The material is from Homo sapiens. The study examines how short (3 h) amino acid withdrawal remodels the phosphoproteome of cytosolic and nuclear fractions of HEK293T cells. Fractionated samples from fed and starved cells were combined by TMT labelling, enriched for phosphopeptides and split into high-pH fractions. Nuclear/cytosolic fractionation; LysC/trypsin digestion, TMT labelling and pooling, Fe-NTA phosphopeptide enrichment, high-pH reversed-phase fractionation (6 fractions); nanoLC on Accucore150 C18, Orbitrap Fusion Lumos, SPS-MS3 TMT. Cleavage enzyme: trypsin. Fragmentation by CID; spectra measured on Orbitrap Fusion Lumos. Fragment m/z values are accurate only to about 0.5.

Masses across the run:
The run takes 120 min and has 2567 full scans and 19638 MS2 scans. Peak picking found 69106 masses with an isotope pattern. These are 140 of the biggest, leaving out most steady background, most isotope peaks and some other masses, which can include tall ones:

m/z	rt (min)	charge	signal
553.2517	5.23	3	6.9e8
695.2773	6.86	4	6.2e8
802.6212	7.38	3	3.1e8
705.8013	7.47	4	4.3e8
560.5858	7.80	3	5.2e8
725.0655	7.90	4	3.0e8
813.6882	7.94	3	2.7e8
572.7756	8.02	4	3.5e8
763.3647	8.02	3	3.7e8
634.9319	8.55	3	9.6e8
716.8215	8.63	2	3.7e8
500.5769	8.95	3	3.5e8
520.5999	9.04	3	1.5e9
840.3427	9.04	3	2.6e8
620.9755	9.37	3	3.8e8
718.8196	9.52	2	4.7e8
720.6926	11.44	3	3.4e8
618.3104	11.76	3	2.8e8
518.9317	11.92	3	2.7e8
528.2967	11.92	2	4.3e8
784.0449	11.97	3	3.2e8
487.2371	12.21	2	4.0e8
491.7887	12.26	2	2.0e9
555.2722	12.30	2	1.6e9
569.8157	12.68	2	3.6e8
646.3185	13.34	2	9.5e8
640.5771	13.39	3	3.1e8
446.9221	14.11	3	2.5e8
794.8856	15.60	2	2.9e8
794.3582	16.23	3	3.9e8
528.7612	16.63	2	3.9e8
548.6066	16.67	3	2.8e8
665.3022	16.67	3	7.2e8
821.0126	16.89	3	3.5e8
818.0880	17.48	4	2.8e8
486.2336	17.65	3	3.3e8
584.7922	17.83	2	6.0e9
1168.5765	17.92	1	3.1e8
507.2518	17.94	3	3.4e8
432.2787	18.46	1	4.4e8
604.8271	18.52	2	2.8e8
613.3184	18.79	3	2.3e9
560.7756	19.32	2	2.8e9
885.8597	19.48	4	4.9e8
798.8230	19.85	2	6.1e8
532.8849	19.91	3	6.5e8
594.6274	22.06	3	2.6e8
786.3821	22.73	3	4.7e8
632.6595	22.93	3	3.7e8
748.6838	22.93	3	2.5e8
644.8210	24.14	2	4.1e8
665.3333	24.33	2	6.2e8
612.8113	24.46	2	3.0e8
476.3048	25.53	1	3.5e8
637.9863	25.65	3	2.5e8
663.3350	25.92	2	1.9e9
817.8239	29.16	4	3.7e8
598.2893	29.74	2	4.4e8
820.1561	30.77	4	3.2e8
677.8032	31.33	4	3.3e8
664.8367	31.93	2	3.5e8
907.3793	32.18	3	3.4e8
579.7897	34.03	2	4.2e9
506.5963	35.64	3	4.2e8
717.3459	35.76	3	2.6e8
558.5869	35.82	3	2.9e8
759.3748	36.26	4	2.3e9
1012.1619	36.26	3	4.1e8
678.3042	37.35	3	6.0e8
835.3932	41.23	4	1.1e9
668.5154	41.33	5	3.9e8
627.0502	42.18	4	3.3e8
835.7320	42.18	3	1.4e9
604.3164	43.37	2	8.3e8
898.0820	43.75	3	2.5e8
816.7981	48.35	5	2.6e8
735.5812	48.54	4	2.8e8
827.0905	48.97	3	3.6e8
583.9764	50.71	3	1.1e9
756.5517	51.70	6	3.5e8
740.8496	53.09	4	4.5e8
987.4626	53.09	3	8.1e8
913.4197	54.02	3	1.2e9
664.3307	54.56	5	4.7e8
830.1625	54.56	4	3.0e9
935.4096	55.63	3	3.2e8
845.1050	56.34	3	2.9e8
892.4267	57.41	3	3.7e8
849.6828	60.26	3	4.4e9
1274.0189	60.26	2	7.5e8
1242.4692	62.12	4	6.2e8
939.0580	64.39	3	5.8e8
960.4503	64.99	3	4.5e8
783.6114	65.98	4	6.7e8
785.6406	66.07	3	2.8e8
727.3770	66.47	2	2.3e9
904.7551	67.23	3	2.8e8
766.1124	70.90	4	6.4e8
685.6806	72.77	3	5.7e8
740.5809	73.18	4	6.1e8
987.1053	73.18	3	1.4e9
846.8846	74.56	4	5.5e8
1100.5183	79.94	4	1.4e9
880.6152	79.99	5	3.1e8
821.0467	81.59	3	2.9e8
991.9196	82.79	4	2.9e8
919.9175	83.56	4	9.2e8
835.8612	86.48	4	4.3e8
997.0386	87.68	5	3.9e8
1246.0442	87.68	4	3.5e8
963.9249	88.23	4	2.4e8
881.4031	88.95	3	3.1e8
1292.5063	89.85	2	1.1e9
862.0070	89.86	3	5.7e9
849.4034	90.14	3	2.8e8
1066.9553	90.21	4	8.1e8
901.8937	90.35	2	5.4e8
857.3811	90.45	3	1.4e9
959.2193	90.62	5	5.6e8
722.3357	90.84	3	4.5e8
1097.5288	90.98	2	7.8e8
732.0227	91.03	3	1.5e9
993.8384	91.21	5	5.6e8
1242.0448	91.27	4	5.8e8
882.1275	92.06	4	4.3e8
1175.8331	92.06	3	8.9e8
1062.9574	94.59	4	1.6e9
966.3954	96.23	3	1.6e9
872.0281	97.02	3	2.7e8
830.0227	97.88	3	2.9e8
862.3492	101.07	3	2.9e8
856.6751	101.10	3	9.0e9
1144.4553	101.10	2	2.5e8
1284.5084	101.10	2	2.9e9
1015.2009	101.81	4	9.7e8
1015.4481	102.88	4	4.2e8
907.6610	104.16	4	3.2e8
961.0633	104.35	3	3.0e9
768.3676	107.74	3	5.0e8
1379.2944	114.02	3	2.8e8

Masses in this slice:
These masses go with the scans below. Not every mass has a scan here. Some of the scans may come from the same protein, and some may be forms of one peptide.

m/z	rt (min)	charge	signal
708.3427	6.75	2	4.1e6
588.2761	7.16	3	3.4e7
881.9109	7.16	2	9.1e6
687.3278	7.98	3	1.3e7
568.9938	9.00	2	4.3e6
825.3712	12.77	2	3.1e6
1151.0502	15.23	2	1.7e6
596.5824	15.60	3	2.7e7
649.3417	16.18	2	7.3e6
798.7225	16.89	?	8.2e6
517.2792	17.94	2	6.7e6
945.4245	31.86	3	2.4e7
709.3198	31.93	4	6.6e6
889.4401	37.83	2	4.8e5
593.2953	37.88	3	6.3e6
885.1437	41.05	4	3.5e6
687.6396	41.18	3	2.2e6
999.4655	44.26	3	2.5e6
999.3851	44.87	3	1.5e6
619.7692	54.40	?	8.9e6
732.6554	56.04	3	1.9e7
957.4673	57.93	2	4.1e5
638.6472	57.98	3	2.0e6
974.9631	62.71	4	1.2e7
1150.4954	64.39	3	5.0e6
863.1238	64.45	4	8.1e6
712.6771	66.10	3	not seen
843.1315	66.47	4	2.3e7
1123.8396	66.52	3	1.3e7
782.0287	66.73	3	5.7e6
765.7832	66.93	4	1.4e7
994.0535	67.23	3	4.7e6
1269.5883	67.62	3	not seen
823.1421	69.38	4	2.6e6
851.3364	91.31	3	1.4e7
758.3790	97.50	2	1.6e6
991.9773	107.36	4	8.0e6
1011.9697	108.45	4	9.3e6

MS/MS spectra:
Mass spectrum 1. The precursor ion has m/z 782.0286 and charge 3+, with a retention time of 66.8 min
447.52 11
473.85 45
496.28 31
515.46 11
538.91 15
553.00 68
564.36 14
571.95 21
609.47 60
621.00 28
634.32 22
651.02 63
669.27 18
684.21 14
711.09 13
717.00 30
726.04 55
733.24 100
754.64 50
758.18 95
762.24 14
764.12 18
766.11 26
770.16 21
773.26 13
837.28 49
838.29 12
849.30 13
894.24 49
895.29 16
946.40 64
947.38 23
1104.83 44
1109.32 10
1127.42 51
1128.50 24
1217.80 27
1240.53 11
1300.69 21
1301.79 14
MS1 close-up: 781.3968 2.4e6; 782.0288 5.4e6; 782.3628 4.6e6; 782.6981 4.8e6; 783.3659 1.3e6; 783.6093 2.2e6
Putative IDs:
1. (tmt)-S(ph)PSGGAAGPLLT(ph)PSQSLDGSR | 0.75
2. (tmt)-SPS(ph)GGAAGPLLT(ph)PSQSLDGSR | 0.15
Identified fragments (best match):
473.85 y9 2+
515.46 y10-H3PO4 2+
553.00 b10 2+
564.36 y10 2+
571.95 y11-H3PO4 2+
609.47 b11 2+
621.00 y11 2+
634.32 y6
651.02 b12-H3PO4 2+
717.00 y13-H2O 2+
726.04 y13 2+
754.64 y14 2+
762.24 y7
766.11 b6
837.28 b7
838.29 b7 iso1
849.30 y8
894.24 b8
895.29 b8 iso1
946.40 y9
947.38 y9 iso1
1127.42 y10
1128.50 y10 iso1
1217.80 b11
1240.53 y11
1300.69 b12-H3PO4
1301.79 b12-H3PO4 iso1

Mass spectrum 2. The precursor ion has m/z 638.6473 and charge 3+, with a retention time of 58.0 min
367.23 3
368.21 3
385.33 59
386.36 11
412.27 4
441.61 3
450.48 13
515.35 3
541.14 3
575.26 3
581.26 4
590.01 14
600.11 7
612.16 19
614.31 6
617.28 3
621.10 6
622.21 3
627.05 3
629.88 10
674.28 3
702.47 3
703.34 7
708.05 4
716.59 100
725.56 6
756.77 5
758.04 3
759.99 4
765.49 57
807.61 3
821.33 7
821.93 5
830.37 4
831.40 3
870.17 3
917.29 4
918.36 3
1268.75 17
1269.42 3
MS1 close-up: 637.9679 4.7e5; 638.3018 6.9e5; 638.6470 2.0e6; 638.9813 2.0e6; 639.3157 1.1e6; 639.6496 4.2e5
Putative IDs:
1. (tmt)-IS(ph)YVQDENRDPIR | 0.99
Identified fragments:
367.23 y3-H2O
385.33 y3
386.36 y3 iso1
412.27 b2-H3PO4
450.48 y7 2+
575.26 b3-H3PO4
612.16 y10-H2O 2+
629.88 b8 2+
674.28 b4-H3PO4
708.05 b9 2+
716.59 b10-H3PO4 2+
765.49 b10 2+
821.33 b12-H3PO4 2+

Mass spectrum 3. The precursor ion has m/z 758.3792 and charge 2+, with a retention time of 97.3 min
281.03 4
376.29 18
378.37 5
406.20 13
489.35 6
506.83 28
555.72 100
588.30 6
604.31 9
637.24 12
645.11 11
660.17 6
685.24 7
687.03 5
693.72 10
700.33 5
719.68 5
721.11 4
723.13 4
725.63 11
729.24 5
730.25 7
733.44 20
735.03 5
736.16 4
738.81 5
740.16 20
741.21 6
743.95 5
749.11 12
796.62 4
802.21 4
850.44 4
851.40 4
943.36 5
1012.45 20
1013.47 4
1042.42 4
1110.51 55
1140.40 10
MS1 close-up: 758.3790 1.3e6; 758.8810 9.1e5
Putative IDs:
1. (ac)-SLYPS(ph)LEDLK(tmt) | 0.99
Identified fragments:
376.29 y1
406.20 b3
489.35 y2
506.83 y7-H3PO4 2+
555.72 y7 2+
588.30 y8-H3PO4 2+
604.31 y3
637.24 y8 2+
645.11 y9-H3PO4 2+
693.72 y9 2+
733.44 y4
749.11 precursor-H2O 2+
1012.45 y7-H3PO4
1042.42 b9-H3PO4
1110.51 y7
1140.40 b9

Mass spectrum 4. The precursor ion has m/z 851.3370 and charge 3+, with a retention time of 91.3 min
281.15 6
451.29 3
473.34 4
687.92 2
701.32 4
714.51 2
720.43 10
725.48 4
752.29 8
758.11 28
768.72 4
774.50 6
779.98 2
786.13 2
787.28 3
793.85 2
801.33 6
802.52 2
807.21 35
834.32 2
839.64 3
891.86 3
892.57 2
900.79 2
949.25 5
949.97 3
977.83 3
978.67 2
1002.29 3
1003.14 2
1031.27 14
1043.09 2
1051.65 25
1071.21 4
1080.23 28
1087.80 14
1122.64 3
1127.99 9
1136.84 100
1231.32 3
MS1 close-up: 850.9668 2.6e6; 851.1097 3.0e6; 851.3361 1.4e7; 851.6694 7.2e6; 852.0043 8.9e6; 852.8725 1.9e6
Putative IDs: unassigned

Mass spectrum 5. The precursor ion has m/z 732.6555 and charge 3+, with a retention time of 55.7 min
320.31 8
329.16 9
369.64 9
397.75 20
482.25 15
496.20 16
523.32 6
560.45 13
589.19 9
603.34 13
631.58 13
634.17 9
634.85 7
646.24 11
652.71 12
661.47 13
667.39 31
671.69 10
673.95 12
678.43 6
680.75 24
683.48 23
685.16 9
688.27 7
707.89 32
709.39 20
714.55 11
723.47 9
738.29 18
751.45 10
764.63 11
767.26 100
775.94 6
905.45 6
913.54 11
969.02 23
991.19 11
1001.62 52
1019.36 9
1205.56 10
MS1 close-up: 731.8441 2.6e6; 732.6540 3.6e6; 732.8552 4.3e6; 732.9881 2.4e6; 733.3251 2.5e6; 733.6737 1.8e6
Putative IDs:
1. (tmt)-RTS(ph)S(ph)AVWNS(ph)PPLQGAR | 0.40
2. (tmt)-RT(ph)SS(ph)AVWNS(ph)PPLQGAR | 0.25
3. (tmt)-RT(ph)S(ph)SAVWNS(ph)PPLQGAR | 0.15
4. none of these | 0.20
Identified fragments (best match):
369.64 y7 2+
397.75 b5-H3PO4 2+
496.20 b6 2+
589.19 b7 2+
603.34 y10 2+
646.24 b8 2+
652.71 y11 2+
680.75 b9-H3PO4 2+
688.27 y12 2+
738.29 y7
905.45 y8
1019.36 y9
1205.56 y10

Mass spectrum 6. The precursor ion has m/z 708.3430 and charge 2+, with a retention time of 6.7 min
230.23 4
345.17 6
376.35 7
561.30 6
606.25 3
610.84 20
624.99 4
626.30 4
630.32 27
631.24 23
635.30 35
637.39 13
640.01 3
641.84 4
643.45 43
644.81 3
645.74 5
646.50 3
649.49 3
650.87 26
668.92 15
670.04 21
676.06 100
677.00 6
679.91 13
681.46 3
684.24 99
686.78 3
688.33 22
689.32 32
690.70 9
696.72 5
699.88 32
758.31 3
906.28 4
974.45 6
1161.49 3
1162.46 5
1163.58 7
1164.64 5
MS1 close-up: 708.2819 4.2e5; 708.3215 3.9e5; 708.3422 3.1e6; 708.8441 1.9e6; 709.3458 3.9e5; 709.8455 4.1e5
Putative IDs:
1. (tmt)-DQSQPSAPLED | 0.35
2. none of these | 0.65
Identified fragments:
345.17 b1
376.35 y3
688.33 b4

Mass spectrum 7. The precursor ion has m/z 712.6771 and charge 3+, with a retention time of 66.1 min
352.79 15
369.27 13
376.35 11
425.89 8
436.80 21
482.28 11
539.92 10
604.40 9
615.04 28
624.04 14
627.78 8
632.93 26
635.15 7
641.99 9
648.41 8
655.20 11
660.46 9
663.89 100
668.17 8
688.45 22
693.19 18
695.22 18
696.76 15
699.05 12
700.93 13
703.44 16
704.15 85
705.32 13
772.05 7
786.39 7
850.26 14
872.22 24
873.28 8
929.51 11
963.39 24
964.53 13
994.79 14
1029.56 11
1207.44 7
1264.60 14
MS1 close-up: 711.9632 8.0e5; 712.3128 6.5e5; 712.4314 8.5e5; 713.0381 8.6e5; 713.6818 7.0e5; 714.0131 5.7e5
Putative IDs:
1. (tmt)-SQEYLLDEGPAPGT(ph)PPR | 0.90
Identified fragments:
352.79 y6 2+
369.27 y3 or b4 2+
436.80 y8 2+
604.40 b8 2+
632.93 b9 2+
704.15 y6
705.32 y6 iso1
850.26 b5
872.22 y8
873.28 y8 iso1
963.39 b6
964.53 b6 iso1
1207.44 b8
1264.60 b9

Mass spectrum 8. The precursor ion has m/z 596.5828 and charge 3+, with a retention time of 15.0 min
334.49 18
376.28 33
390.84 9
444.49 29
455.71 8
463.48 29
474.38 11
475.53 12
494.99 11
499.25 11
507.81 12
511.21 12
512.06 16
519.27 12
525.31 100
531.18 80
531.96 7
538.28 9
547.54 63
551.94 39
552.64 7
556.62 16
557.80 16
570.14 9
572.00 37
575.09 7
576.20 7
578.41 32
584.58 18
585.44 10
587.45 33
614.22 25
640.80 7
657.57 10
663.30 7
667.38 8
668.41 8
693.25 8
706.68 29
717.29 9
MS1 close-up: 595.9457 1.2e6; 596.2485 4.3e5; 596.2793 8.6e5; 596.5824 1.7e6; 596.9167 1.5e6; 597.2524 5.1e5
Putative IDs:
1. (tmt)-SLS(ph)DS(ph)ESDDSK(tmt) | 0.25
2. (tmt)-S(ph)LSDS(ph)ESDDSK(tmt) | 0.20
3. (tmt)-SLS(ph)DSES(ph)DDSK(tmt) | 0.20
4. (tmt)-SLSDS(ph)ES(ph)DDSK(tmt) | 0.15
5. none of these | 0.20
Identified fragments (best match):
376.28 y1
390.84 y5 2+
463.48 y2
499.25 b7-H3PO4 2+ or b3-H3PO4
578.41 y3
614.22 b9-H3PO4 2+ or b4-H3PO4
663.30 b9 2+
693.25 y4

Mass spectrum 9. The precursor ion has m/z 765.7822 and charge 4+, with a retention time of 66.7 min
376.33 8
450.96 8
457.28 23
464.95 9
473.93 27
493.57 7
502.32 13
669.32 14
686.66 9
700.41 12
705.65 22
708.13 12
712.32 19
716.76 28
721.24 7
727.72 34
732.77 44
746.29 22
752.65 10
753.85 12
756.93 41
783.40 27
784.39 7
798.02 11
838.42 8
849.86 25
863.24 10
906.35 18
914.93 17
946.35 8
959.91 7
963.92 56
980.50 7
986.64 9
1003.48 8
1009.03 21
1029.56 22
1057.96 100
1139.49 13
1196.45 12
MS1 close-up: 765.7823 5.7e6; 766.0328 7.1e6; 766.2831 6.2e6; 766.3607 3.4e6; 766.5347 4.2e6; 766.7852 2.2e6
Putative IDs:
1. (tmt)-INPDNYGMDLNS(ph)DDS(ph)T(ph)DDEAHPR | 0.55
2. none of these | 0.45
Identified fragments:
457.28 b2
669.32 b4
686.66 y16 3+
705.65 y17 3+
783.40 b5
784.39 b5 iso1
798.02 y19 3+
849.86 y13 2+
906.35 y14 2+
914.93 y15-H3PO4 2+
946.35 b6
963.92 y15 2+
980.50 y16-H3PO4 2+
1003.48 b7
1009.03 y17-H3PO4 2+
1029.56 y16 2+
1057.96 y17 2+
1139.49 y18 2+
1196.45 y19 2+

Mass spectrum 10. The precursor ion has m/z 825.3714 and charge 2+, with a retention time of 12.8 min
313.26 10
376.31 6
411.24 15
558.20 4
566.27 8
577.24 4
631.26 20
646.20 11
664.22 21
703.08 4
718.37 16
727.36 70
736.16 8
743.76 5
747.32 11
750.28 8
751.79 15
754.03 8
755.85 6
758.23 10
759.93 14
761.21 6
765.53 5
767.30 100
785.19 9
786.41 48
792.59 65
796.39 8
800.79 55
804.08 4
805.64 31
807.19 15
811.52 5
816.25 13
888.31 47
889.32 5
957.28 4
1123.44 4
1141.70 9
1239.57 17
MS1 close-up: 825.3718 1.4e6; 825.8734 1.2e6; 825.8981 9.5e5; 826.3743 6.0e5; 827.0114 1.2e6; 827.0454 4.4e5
Putative IDs:
1. (tmt)-T(ph)PSS(ph)PC(cam)PASK(tmt) | 0.80
2. (tmt)-T(ph)PS(ph)SPC(cam)PASK(tmt) | 0.20
Identified fragments (best match):
376.31 y1
411.24 b1
577.24 b3-H2O
631.26 y4
664.22 b4-H3PO4
761.21 b5-H3PO4
816.25 precursor-H2O 2+
888.31 y6
889.32 y6 iso1
957.28 y7-H3PO4
1141.70 y9-H3PO4
1239.57 y9

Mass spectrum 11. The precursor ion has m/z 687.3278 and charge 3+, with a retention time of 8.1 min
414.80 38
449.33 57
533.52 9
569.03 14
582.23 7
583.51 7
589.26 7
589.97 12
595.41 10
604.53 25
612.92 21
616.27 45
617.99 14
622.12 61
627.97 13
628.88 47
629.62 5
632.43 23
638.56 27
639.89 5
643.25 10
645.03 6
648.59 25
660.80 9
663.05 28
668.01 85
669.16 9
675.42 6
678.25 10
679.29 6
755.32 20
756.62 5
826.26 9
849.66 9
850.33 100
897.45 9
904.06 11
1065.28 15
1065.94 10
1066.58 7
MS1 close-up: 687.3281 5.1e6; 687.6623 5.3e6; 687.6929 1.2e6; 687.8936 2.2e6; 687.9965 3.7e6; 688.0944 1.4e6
Putative IDs:
1. (tmt)-TERPDS(ph)PAAAPGSGGAPGR | 0.90
Identified fragments:
414.80 b5 2+
449.33 y11 2+ or b6-H3PO4 2+
533.52 y13 2+ or b8-H3PO4 2+
569.03 b9-H3PO4 2+
582.23 b8 2+
604.53 b10-H3PO4 2+
616.27 b3
617.99 b9 2+
755.32 y9
826.26 y10
897.45 y11 or b6-H3PO4

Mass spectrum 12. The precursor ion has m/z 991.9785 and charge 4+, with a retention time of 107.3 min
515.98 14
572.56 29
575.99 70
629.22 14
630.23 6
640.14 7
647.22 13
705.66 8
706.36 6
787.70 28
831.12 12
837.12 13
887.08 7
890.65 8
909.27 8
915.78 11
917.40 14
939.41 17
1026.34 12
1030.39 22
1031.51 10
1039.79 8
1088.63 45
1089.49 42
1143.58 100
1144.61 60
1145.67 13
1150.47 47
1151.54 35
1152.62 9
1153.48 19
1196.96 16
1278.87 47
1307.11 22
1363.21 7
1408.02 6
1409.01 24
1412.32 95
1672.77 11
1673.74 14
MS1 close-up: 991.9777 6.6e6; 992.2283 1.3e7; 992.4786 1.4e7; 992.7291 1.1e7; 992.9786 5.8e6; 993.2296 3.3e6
Putative IDs:
1. (tmt)-EGSLGDELLPLGYSEPEQQEGASAGAPS(ph)PTLELASR | 0.50
2. (tmt)-EGSLGDELLPLGYSEPEQQEGASAGAPSPTLELAS(ph)R | 0.30
3. (tmt)-EGSLGDELLPLGYSEPEQQEGASAGAPSPT(ph)LELASR | 0.10
Identified fragments (best match):
515.98 b8 2+
572.56 b9 2+
575.99 y10 2+
640.14 y12 2+
706.36 b12 2+
831.12 b14 2+
917.40 b7
1030.39 b8
1031.51 b8 iso1
1088.63 y21 2+
1143.58 b9
1144.61 b9 iso1
1150.47 y10
1151.54 y10 iso1
1153.48 y22 2+
1196.96 y23 2+
1408.02 b26 2+

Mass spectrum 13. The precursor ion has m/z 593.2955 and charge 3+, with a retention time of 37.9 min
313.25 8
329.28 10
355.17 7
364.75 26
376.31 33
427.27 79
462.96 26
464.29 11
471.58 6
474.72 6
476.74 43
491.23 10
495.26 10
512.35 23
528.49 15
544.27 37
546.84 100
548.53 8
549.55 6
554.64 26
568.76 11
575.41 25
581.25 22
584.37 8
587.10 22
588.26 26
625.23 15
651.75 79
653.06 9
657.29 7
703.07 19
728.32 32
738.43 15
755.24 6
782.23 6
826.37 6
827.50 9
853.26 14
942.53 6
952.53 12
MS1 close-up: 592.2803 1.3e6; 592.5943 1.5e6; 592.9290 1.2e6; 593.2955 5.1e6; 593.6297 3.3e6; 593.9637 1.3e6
Putative IDs:
1. (tmt)-EEHLDVAS(ph)PDK(tmt) | 0.99
Identified fragments:
313.25 b3 2+
329.28 y4-H3PO4 2+
364.75 y5-H3PO4 2+
376.31 y1
427.27 b5 2+
471.58 y7-H3PO4 2+
476.74 b6 2+
491.23 y2
528.49 y8-H3PO4 2+
546.84 b8-H3PO4 2+
588.26 y3
625.23 b3
653.06 b10-H3PO4 2+
657.29 y4-H3PO4
738.43 b4
755.24 y4
826.37 y5
827.50 y6-H3PO4
853.26 b5
942.53 y7-H3PO4
952.53 b6

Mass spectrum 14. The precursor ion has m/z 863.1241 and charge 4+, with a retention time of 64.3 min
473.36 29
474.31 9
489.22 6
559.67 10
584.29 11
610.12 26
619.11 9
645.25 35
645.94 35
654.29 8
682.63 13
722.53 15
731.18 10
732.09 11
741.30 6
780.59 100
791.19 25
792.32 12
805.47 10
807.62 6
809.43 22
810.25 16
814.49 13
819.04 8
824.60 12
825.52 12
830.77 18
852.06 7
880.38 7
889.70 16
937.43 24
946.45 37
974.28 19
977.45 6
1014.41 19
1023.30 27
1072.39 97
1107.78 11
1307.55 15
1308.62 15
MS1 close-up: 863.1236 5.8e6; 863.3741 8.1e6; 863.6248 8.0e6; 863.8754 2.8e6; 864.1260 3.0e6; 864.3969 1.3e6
Putative IDs:
1. (tmt)-TLS(ph)PTPASATAPTSQGIPTS(ph)DEES(ph)T(ph)PK(tmt) | 0.15
2. (tmt)-TLS(ph)PTPASATAPTSQGIPT(ph)S(ph)DEEST(ph)PK(tmt) | 0.15
3. (tmt)-TLS(ph)PTPASATAPTS(ph)QGIPTS(ph)DEEST(ph)PK(tmt) | 0.10
4. (tmt)-TLS(ph)PTPAS(ph)ATAPTSQGIPTS(ph)DEEST(ph)PK(tmt) | 0.10
5. none of these | 0.50
Identified fragments (best match):
473.36 y2
474.31 y2 iso1
489.22 b7 2+
654.29 y3
780.59 y10 2+
809.43 b5
852.06 b15-H2O 2+
889.70 b16 2+
946.45 b17 2+
977.45 b7
1014.41 y15-H2O 2+
1023.30 y15 2+ or y16-H3PO4 2+
1072.39 y16 2+
1107.78 y17 2+
1307.55 b11
1308.62 b11 iso1

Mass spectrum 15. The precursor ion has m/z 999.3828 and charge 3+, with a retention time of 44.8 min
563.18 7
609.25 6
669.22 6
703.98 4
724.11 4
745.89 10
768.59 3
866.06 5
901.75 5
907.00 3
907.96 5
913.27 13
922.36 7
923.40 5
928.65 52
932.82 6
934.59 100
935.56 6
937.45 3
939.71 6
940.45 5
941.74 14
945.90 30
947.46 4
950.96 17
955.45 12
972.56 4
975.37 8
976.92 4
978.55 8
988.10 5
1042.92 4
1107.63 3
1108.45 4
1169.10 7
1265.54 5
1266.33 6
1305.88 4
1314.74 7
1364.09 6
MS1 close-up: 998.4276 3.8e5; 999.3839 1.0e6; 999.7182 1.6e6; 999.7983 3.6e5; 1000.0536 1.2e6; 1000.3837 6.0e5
Putative IDs:
1. (tmt)-INPDNYGM(ox)DLNS(ph)DDS(ph)TDDEAHPR | 0.70
2. (tmt)-INPDNYGM(ox)DLNS(ph)DDST(ph)DDEAHPR | 0.10
3. (tmt)-INPDNYGM(ox)DLNSDDS(ph)T(ph)DDEAHPR | 0.05
Identified fragments (best match):
609.25 y5
703.98 y12-H3PO4 2+
922.36 y8-H2O
940.45 y8
975.37 a7
976.92 y17-H3PO4 2+
1265.54 b9

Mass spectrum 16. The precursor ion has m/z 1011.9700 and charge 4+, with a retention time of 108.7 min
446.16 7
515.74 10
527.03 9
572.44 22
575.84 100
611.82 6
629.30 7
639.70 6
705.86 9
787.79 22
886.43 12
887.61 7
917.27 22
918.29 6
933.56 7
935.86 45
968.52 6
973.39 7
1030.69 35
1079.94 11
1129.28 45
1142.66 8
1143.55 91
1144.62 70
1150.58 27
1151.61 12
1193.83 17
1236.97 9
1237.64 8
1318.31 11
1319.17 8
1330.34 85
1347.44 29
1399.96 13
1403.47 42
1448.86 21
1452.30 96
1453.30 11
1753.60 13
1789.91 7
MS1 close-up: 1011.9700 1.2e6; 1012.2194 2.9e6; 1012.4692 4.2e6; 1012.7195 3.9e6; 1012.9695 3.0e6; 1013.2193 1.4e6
Putative IDs:
1. (tmt)-EGSLGDELLPLGYSEPEQQEGAS(ph)AGAPS(ph)PTLELASR | 0.55
2. (tmt)-EGSLGDELLPLGYS(ph)EPEQQEGASAGAPS(ph)PTLELASR | 0.20
3. (tmt)-EGSLGDELLPLGY(ph)SEPEQQEGASAGAPS(ph)PTLELASR | 0.05
4. none of these | 0.20
Identified fragments (best match):
446.16 y4
515.74 b8 2+
527.03 y10-H3PO4 2+ or y9 2+
572.44 b9 2+
575.84 y10 2+
639.70 y12 2+
705.86 b12 2+
886.43 y8
887.61 y8 iso1
917.27 b7
918.29 b7 iso1
1030.69 b8 or y20-H3PO4 2+
1079.94 y20 2+
1143.55 b9
1144.62 b9 iso1
1150.58 y10
1151.61 y10 iso1
1236.97 y23 2+
1318.31 y24 2+
1403.47 y26 2+
1789.91 b15

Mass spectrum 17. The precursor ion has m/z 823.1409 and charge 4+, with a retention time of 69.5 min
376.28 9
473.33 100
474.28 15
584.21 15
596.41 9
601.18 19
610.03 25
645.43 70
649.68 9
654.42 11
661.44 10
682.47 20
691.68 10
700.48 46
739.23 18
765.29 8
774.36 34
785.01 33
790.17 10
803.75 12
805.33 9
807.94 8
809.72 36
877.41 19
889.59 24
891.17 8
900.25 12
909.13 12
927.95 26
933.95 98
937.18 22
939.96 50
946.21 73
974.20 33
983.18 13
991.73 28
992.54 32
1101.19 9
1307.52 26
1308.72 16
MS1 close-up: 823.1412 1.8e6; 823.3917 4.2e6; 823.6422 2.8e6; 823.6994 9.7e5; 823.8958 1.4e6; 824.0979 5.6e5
Putative IDs:
1. (tmt)-TLS(ph)PTPASATAPTSQGIPTS(ph)DEESTPK(tmt) | 0.25
2. (tmt)-TLS(ph)PTPASATAPTSQGIPTSDEEST(ph)PK(tmt) | 0.20
3. (tmt)-TLSPT(ph)PASATAPTSQGIPTS(ph)DEESTPK(tmt) | 0.05
4. (tmt)-TLS(ph)PTPASATAPTSQGIPTSDEES(ph)TPK(tmt) | 0.05
5. none of these | 0.45
Identified fragments (best match):
376.28 y1
473.33 y2
474.28 y2 iso1
601.18 y8 2+
661.44 y4
700.48 y10 2+
889.59 b16 2+
937.18 b17-H2O 2+
946.21 b17 2+
983.18 y16-H2O 2+
1307.52 b11
1308.72 b11 iso1

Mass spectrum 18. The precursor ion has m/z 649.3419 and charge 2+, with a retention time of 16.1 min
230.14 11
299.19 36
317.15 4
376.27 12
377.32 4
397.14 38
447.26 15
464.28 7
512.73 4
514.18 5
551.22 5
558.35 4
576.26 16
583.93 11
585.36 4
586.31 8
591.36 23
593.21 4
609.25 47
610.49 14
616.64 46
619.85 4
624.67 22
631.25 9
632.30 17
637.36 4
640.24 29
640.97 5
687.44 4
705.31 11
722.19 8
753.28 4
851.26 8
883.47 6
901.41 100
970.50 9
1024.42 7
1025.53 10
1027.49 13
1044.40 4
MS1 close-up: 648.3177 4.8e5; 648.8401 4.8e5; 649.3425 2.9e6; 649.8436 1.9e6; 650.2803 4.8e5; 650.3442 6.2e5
Putative IDs:
1. (tmt)-S(ph)PVEEAK(tmt) | 0.99
Identified fragments:
376.27 y1
377.32 y1 iso1
397.14 b1
447.26 y2
558.35 y3-H2O
576.26 y3
593.21 b3
640.24 precursor-H2O 2+
687.44 y4-H2O
705.31 y4
722.19 b4
753.28 b5-H3PO4
851.26 b5
883.47 y6-H2O
901.41 y6

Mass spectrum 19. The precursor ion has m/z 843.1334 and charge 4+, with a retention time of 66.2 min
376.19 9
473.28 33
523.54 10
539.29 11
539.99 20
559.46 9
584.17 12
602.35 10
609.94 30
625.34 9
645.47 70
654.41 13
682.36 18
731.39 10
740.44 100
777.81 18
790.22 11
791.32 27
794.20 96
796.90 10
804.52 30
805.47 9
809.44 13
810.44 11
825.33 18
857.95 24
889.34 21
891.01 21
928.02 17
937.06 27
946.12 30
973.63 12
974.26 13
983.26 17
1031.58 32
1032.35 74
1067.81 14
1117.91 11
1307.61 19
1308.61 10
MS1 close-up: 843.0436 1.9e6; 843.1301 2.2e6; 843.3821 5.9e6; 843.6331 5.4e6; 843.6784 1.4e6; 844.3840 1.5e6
Putative IDs:
1. (tmt)-T(ph)LS(ph)PTPASATAPTSQGIPTSDEEST(ph)PK(tmt) | 0.25
2. (tmt)-TLS(ph)PTPASATAPTSQGIPT(ph)SDEEST(ph)PK(tmt) | 0.20
3. (tmt)-T(ph)LSPTPASATAPTSQGIPTSDEES(ph)T(ph)PK(tmt) | 0.05
4. none of these | 0.50
Identified fragments (best match):
376.19 y1
473.28 y2
654.41 y3
791.32 b5-H3PO4
889.34 b5
937.06 b17-H3PO4 2+

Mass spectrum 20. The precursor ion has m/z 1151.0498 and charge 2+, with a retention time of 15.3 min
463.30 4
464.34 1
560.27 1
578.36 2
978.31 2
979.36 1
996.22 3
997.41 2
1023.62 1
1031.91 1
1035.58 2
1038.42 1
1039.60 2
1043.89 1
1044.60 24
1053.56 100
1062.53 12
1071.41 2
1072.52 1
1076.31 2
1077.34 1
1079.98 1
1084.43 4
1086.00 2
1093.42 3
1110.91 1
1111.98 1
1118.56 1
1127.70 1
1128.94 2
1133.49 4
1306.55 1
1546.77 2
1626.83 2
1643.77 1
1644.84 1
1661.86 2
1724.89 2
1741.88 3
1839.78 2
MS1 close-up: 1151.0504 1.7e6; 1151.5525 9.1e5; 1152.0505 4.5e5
Putative IDs:
1. (tmt)-RK(tmt)S(ph)LSDS(ph)ESDDSK(tmt) | 0.30
2. (tmt)-RK(tmt)S(ph)LSDSES(ph)DDSK(tmt) | 0.30
3. (tmt)-RK(tmt)S(ph)LSDSESDDS(ph)K(tmt) | 0.20
4. none of these | 0.20
Identified fragments (best match):
463.30 y2
464.34 y2 iso1
578.36 y3
1093.42 y8-H3PO4
1127.70 b6-H3PO4

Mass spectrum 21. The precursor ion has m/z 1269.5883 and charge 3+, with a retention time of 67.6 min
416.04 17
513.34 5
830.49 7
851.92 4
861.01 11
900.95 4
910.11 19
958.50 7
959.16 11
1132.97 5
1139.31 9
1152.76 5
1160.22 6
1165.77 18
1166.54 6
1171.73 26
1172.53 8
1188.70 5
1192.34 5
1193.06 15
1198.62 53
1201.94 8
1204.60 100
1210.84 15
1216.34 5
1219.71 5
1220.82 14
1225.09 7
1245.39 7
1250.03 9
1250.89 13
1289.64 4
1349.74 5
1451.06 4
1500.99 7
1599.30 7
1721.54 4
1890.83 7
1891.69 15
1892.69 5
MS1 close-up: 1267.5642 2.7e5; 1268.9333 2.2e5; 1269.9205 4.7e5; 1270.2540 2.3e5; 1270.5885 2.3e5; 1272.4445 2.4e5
Putative IDs:
1. (tmt)-TLS(ph)PTPASATAPTSQGIPTS(ph)DEES(ph)T(ph)PK(tmt)K(tmt) | 0.20
2. (tmt)-TLS(ph)PT(ph)PASATAPTSQGIPTS(ph)DEEST(ph)PK(tmt)K(tmt) | 0.15
3. (tmt)-TLS(ph)PT(ph)PASATAPTSQGIPTSDEES(ph)T(ph)PK(tmt)K(tmt) | 0.10
4. none of these | 0.55
Identified fragments (best match):
416.04 y3 2+
513.34 b3-H3PO4
830.49 y3
861.01 b15 2+
910.11 y11-H3PO4 2+
959.16 y11 2+
1193.06 y16-H2O 2+
1250.89 y17 2+ or b22 2+
1349.74 b24-H3PO4 2+
1890.83 b17

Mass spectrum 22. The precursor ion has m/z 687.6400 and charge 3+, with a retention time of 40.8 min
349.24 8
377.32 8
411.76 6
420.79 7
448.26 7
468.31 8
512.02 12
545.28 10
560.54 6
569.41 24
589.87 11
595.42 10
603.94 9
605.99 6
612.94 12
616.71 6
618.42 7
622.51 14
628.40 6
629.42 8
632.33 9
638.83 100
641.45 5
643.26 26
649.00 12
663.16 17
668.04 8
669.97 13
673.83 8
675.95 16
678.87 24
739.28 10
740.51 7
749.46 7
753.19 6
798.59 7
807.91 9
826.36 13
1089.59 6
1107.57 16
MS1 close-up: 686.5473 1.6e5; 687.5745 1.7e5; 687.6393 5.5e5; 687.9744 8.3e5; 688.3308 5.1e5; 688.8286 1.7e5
Putative IDs:
1. (tmt)-VHGDDS(ph)LSDSGSFVSSR | 0.80
2. (tmt)-VHGDDSLS(ph)DSGSFVSSR | 0.20
Identified fragments (best match):
349.24 y3
377.32 b5 2+
411.76 b6-H3PO4 2+
468.31 b7-H3PO4 2+
512.02 b8-H3PO4 2+
569.41 b9-H3PO4 2+
595.42 y5
605.99 y12-H3PO4 2+
612.94 b10-H3PO4 2+
618.42 b9 2+
641.45 b11-H3PO4 2+
739.28 y7
749.46 y15-H3PO4 2+
826.36 y8

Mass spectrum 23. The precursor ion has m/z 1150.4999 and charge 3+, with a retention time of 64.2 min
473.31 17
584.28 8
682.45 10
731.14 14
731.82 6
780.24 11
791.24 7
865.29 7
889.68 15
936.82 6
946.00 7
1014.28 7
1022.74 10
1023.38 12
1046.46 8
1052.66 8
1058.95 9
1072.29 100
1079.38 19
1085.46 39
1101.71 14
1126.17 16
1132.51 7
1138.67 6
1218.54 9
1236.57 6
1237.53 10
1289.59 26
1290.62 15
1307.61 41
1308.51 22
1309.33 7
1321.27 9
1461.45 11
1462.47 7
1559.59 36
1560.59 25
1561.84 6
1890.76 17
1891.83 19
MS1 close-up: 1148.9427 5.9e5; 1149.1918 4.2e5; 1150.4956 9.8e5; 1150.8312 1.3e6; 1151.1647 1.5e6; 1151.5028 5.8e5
Putative IDs:
1. (tmt)-TLS(ph)PTPASATAPTSQGIPTS(ph)DEES(ph)T(ph)PK(tmt) | 0.55
2. (tmt)-TLS(ph)PTPASATAPTSQGIPT(ph)SDEES(ph)T(ph)PK(tmt) | 0.20
3. (tmt)-TLS(ph)PTPASATAPTSQGIPT(ph)S(ph)DEEST(ph)PK(tmt) | 0.10
4. none of these | 0.15
Identified fragments (best match):
473.31 y2
780.24 y10 2+
791.24 b5-H2O
865.29 y12 2+
889.68 b16 2+
936.82 b17-H2O 2+
1014.28 y15-H2O 2+
1023.38 y15 2+
1046.46 b8-H2O
1058.95 y17-H3PO4 2+
1072.29 y16 2+
1079.38 y6
1138.67 b10-H3PO4
1218.54 b10-H2O
1236.57 b10
1289.59 b11-H2O
1290.62 b11-H2O iso1
1307.61 b11
1308.51 b11 iso1
1321.27 y22 2+
1461.45 y10-H3PO4
1462.47 y9
1559.59 y10
1560.59 y10 iso1

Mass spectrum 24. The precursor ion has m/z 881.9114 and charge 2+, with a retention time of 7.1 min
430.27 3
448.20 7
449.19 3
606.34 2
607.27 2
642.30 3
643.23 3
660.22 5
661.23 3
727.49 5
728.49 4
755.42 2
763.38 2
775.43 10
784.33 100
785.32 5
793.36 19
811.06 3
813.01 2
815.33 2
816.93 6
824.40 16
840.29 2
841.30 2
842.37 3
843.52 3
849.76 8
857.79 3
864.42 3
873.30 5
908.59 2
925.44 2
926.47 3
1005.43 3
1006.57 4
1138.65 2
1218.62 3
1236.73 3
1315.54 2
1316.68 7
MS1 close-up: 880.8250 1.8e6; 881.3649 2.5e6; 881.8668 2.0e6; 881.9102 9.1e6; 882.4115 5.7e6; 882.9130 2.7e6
Putative IDs:
1. (tmt)-AK(tmt)S(ph)PT(ph)PDGSER | 0.90
Identified fragments:
430.27 y4-H2O
448.20 y4
642.30 y6-H2O
660.22 y6
727.49 b3-H3PO4
824.40 b4-H3PO4
840.29 y8-H3PO4
841.30 y7
1005.43 b5-H3PO4
1315.54 b7

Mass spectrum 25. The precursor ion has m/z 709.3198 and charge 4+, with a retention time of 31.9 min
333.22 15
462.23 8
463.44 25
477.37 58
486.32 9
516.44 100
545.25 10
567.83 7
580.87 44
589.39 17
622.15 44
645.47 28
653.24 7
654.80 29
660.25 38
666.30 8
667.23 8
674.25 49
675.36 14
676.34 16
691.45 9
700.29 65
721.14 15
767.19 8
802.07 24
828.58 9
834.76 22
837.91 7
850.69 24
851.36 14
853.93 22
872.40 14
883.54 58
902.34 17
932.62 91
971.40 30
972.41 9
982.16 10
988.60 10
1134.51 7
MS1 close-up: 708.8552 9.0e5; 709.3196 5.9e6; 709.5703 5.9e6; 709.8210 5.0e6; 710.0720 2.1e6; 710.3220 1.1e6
Putative IDs:
1. (tmt)-EGEEPTVYS(ph)DEEEPK(tmt)DESAR | 0.98
Identified fragments:
333.22 y3
462.23 y4
486.32 b7 2+
516.44 y7 2+
545.25 b3
580.87 y8 2+
622.15 y13 3+
645.47 y9 2+
660.25 b10-H3PO4 2+
674.25 b4
675.36 b4 iso1
721.14 y16 3+
767.19 y11 2+
802.07 y12-H3PO4 2+
837.91 b12 2+
850.69 y12 2+
872.40 b6
883.54 y13-H3PO4 2+
902.34 b13 2+ or b14-H3PO4 2+
932.62 y13 2+
971.40 b7
972.41 b7 iso1
982.16 y14 2+
1134.51 b8

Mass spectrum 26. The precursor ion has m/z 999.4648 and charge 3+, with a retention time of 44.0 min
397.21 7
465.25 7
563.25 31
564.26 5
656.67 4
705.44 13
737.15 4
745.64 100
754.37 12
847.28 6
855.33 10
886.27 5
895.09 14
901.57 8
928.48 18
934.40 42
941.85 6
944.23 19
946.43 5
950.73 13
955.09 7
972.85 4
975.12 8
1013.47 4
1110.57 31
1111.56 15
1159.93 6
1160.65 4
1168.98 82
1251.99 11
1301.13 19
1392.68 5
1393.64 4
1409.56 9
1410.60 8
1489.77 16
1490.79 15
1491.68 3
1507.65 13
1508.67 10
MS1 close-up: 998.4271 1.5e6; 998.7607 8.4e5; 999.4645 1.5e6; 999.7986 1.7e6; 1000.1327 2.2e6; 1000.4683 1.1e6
Putative IDs:
1. (tmt)-S(ph)PS(ph)PPTQHTGQPPGQPSAPSQLSAPR | 0.70
2. (tmt)-S(ph)PSPPTQHT(ph)GQPPGQPSAPSQLSAPR | 0.10
3. (tmt)-S(ph)PSPPT(ph)QHTGQPPGQPSAPSQLSAPR | 0.05
4. none of these | 0.15
Identified fragments (best match):
397.21 b1
563.25 b3-H3PO4
564.26 b3-H3PO4 iso1
705.44 b11-H3PO4 2+
745.64 y15 2+
855.33 b5
895.09 b15-H3PO4 2+
944.23 b15 2+
1013.47 y10
1110.57 y11
1111.56 y11 iso1
1168.98 y23 2+
1251.99 y24 2+
1392.68 y14
1393.64 y14 iso1
1409.56 b11-H3PO4
1410.60 b11-H3PO4 iso1
1489.77 y15
1490.79 y15 iso1
1507.65 b11
1508.67 b11 iso1

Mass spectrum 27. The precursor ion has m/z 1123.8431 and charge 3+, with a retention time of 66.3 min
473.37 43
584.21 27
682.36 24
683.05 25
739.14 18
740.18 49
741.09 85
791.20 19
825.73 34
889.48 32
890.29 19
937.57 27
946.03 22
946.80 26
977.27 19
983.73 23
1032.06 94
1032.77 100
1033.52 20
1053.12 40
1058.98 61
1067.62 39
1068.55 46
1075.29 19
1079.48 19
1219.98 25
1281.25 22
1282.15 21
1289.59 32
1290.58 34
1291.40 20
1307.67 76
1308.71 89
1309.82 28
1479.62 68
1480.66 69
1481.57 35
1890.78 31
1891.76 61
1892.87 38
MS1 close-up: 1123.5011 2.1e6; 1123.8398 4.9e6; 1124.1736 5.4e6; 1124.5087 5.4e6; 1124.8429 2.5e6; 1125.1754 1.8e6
Putative IDs:
1. (tmt)-TLS(ph)PTPASATAPTSQGIPTS(ph)DEEST(ph)PK(tmt) | 0.40
2. (tmt)-TLSPT(ph)PASATAPTSQGIPTSDEES(ph)T(ph)PK(tmt) | 0.15
3. (tmt)-TLSPT(ph)PASATAPTSQGIPTS(ph)DEEST(ph)PK(tmt) | 0.15
4. (tmt)-T(ph)LSPTPASATAPTSQGIPTS(ph)DEEST(ph)PK(tmt) | 0.05
5. none of these | 0.25
Identified fragments (best match):
473.37 y2
889.48 y13 2+ or b16 2+
983.73 y15 2+
1032.06 y16 2+
1067.62 y17 2+
1079.48 b20-H3PO4 2+
1281.25 y22 2+
1289.59 b11-H2O
1307.67 b11
1479.62 y10
1480.66 y10 iso1

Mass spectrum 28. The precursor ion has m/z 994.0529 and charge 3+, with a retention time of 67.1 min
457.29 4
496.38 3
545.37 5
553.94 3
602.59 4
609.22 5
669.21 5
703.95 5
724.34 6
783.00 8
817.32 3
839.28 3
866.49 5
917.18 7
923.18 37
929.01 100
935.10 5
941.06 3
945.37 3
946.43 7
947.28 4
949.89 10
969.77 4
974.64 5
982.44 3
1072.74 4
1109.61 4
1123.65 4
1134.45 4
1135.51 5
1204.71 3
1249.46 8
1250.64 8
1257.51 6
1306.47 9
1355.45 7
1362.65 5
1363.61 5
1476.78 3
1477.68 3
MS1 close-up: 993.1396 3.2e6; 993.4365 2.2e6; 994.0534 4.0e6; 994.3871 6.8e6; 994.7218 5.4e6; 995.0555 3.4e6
Putative IDs:
1. (tmt)-INPDNYGMDLNSDDS(ph)T(ph)DDEAHPR | 0.65
2. (tmt)-INPDNYGMDLNS(ph)DDS(ph)TDDEAHPR | 0.20
3. (tmt)-INPDNYGMDLNS(ph)DDST(ph)DDEAHPR | 0.10
Identified fragments (best match):
457.29 b2
602.59 y10-H3PO4 2+
609.22 y5
669.21 b4
703.95 y12-H3PO4 2+
724.34 y6
817.32 y14-H3PO4 2+
839.28 y7
866.49 y14 2+
946.43 b6
947.28 b6 iso1
1134.45 b8
1249.46 b9
1306.47 b21-H3PO4 2+
1362.65 b10
1363.61 b10 iso1
1476.78 b11
1477.68 b11 iso1

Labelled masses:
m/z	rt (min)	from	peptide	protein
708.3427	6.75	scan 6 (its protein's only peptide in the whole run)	(tmt)-DQSQPSAPLED (only a guess)	IQCC, if the peptide is right (rests on one peptide)
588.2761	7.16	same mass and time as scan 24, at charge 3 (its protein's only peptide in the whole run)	(tmt)-AK(tmt)S(ph)PT(ph)PDGSER	YTHDC1 (rests on one peptide)
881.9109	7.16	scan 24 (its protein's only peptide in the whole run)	(tmt)-AK(tmt)S(ph)PT(ph)PDGSER	YTHDC1 (rests on one peptide)
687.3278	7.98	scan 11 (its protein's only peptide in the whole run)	(tmt)-TERPDS(ph)PAAAPGSGGAPGR	SALL3 (rests on one peptide)
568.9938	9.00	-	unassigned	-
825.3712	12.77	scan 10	(tmt)-T(ph)PSS(ph)PC(cam)PASK(tmt) (site uncertain)	INCENP
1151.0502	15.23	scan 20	(tmt)-RK(tmt)S(ph)LSDS(ph)ESDDSK(tmt) (only a guess)	CBX3, if the peptide is right
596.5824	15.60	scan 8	(tmt)-SLS(ph)DS(ph)ESDDSK(tmt) (only a guess)	CBX3, if the peptide is right
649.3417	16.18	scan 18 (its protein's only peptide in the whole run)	(tmt)-S(ph)PVEEAK(tmt)	NEFM (rests on one peptide)
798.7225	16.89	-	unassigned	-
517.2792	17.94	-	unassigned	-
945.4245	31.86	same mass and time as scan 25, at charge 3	(tmt)-EGEEPTVYS(ph)DEEEPK(tmt)DESAR	PGRMC1
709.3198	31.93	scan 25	(tmt)-EGEEPTVYS(ph)DEEEPK(tmt)DESAR	PGRMC1
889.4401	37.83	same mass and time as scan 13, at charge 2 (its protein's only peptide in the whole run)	(tmt)-EEHLDVAS(ph)PDK(tmt)	L3MBTL2 (rests on one peptide)
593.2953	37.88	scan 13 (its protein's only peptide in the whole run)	(tmt)-EEHLDVAS(ph)PDK(tmt)	L3MBTL2 (rests on one peptide)
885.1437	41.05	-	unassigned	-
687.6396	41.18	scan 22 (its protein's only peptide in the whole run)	(tmt)-VHGDDS(ph)LSDSGSFVSSR (site uncertain)	POLA1 (rests on one peptide)
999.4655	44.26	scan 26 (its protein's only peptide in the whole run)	(tmt)-S(ph)PS(ph)PPTQHTGQPPGQPSAPSQLSAPR (site uncertain)	ARHGAP17 (rests on one peptide)
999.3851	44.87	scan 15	(tmt)-INPDNYGM(ox)DLNS(ph)DDS(ph)TDDEAHPR (site uncertain)	INCENP
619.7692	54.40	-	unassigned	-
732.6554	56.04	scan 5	(tmt)-RTS(ph)S(ph)AVWNS(ph)PPLQGAR (only a guess)	INCENP, if the peptide is right
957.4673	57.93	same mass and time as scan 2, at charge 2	(tmt)-IS(ph)YVQDENRDPIR	INCENP
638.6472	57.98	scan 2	(tmt)-IS(ph)YVQDENRDPIR	INCENP
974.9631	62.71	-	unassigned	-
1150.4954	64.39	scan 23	(tmt)-TLS(ph)PTPASATAPTSQGIPTS(ph)DEES(ph)T(ph)PK(tmt) (uncertain)	INCENP, if the peptide is right
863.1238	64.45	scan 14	(tmt)-TLS(ph)PTPASATAPTSQGIPTS(ph)DEES(ph)T(ph)PK(tmt) (only a guess)	INCENP, if the peptide is right
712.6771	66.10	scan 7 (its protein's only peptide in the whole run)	(tmt)-SQEYLLDEGPAPGT(ph)PPR	CASKIN1 (rests on one peptide)
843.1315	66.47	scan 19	(tmt)-T(ph)LS(ph)PTPASATAPTSQGIPTSDEEST(ph)PK(tmt) (only a guess)	INCENP, if the peptide is right
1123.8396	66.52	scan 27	(tmt)-TLS(ph)PTPASATAPTSQGIPTS(ph)DEEST(ph)PK(tmt) (only a guess)	INCENP, if the peptide is right
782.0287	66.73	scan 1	(tmt)-S(ph)PSGGAAGPLLT(ph)PSQSLDGSR (site uncertain)	KCTD12
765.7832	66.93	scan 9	(tmt)-INPDNYGMDLNS(ph)DDS(ph)T(ph)DDEAHPR (uncertain)	INCENP, if the peptide is right
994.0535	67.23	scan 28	(tmt)-INPDNYGMDLNSDDS(ph)T(ph)DDEAHPR (site uncertain)	INCENP
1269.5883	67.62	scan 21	(tmt)-TLS(ph)PTPASATAPTSQGIPTS(ph)DEES(ph)T(ph)PK(tmt)K(tmt) (only a guess)	INCENP, if the peptide is right
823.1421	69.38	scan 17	(tmt)-TLS(ph)PTPASATAPTSQGIPTS(ph)DEESTPK(tmt) (only a guess)	INCENP, if the peptide is right
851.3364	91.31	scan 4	unassigned	-
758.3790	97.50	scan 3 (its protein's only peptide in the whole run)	(ac)-SLYPS(ph)LEDLK(tmt)	SDCBP (or a close relative) (rests on one peptide)
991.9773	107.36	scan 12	(tmt)-EGSLGDELLPLGYSEPEQQEGASAGAPS(ph)PTLELASR (site uncertain)	KCTD12
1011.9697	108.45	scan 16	(tmt)-EGSLGDELLPLGYSEPEQQEGAS(ph)AGAPS(ph)PTLELASR (uncertain)	KCTD12, if the peptide is right

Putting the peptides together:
- Scans 1 and 12: 2 peptides of BTB/POZ domain-containing protein KCTD12 (KCTD12, Q96CX2). These scans cover residues 149-205 of its 325 residues. Scan 16 may belong here too.
- Scans 2, 10, 15 and 28: 3 peptides of Inner centromere protein (INCENP, Q9NQS7). These scans cover residues 71-83, 478-487 and 817-839 of its 918 residues. Scans 5, 9, 14, 17, 19, 21, 23 and 27 may belong here too.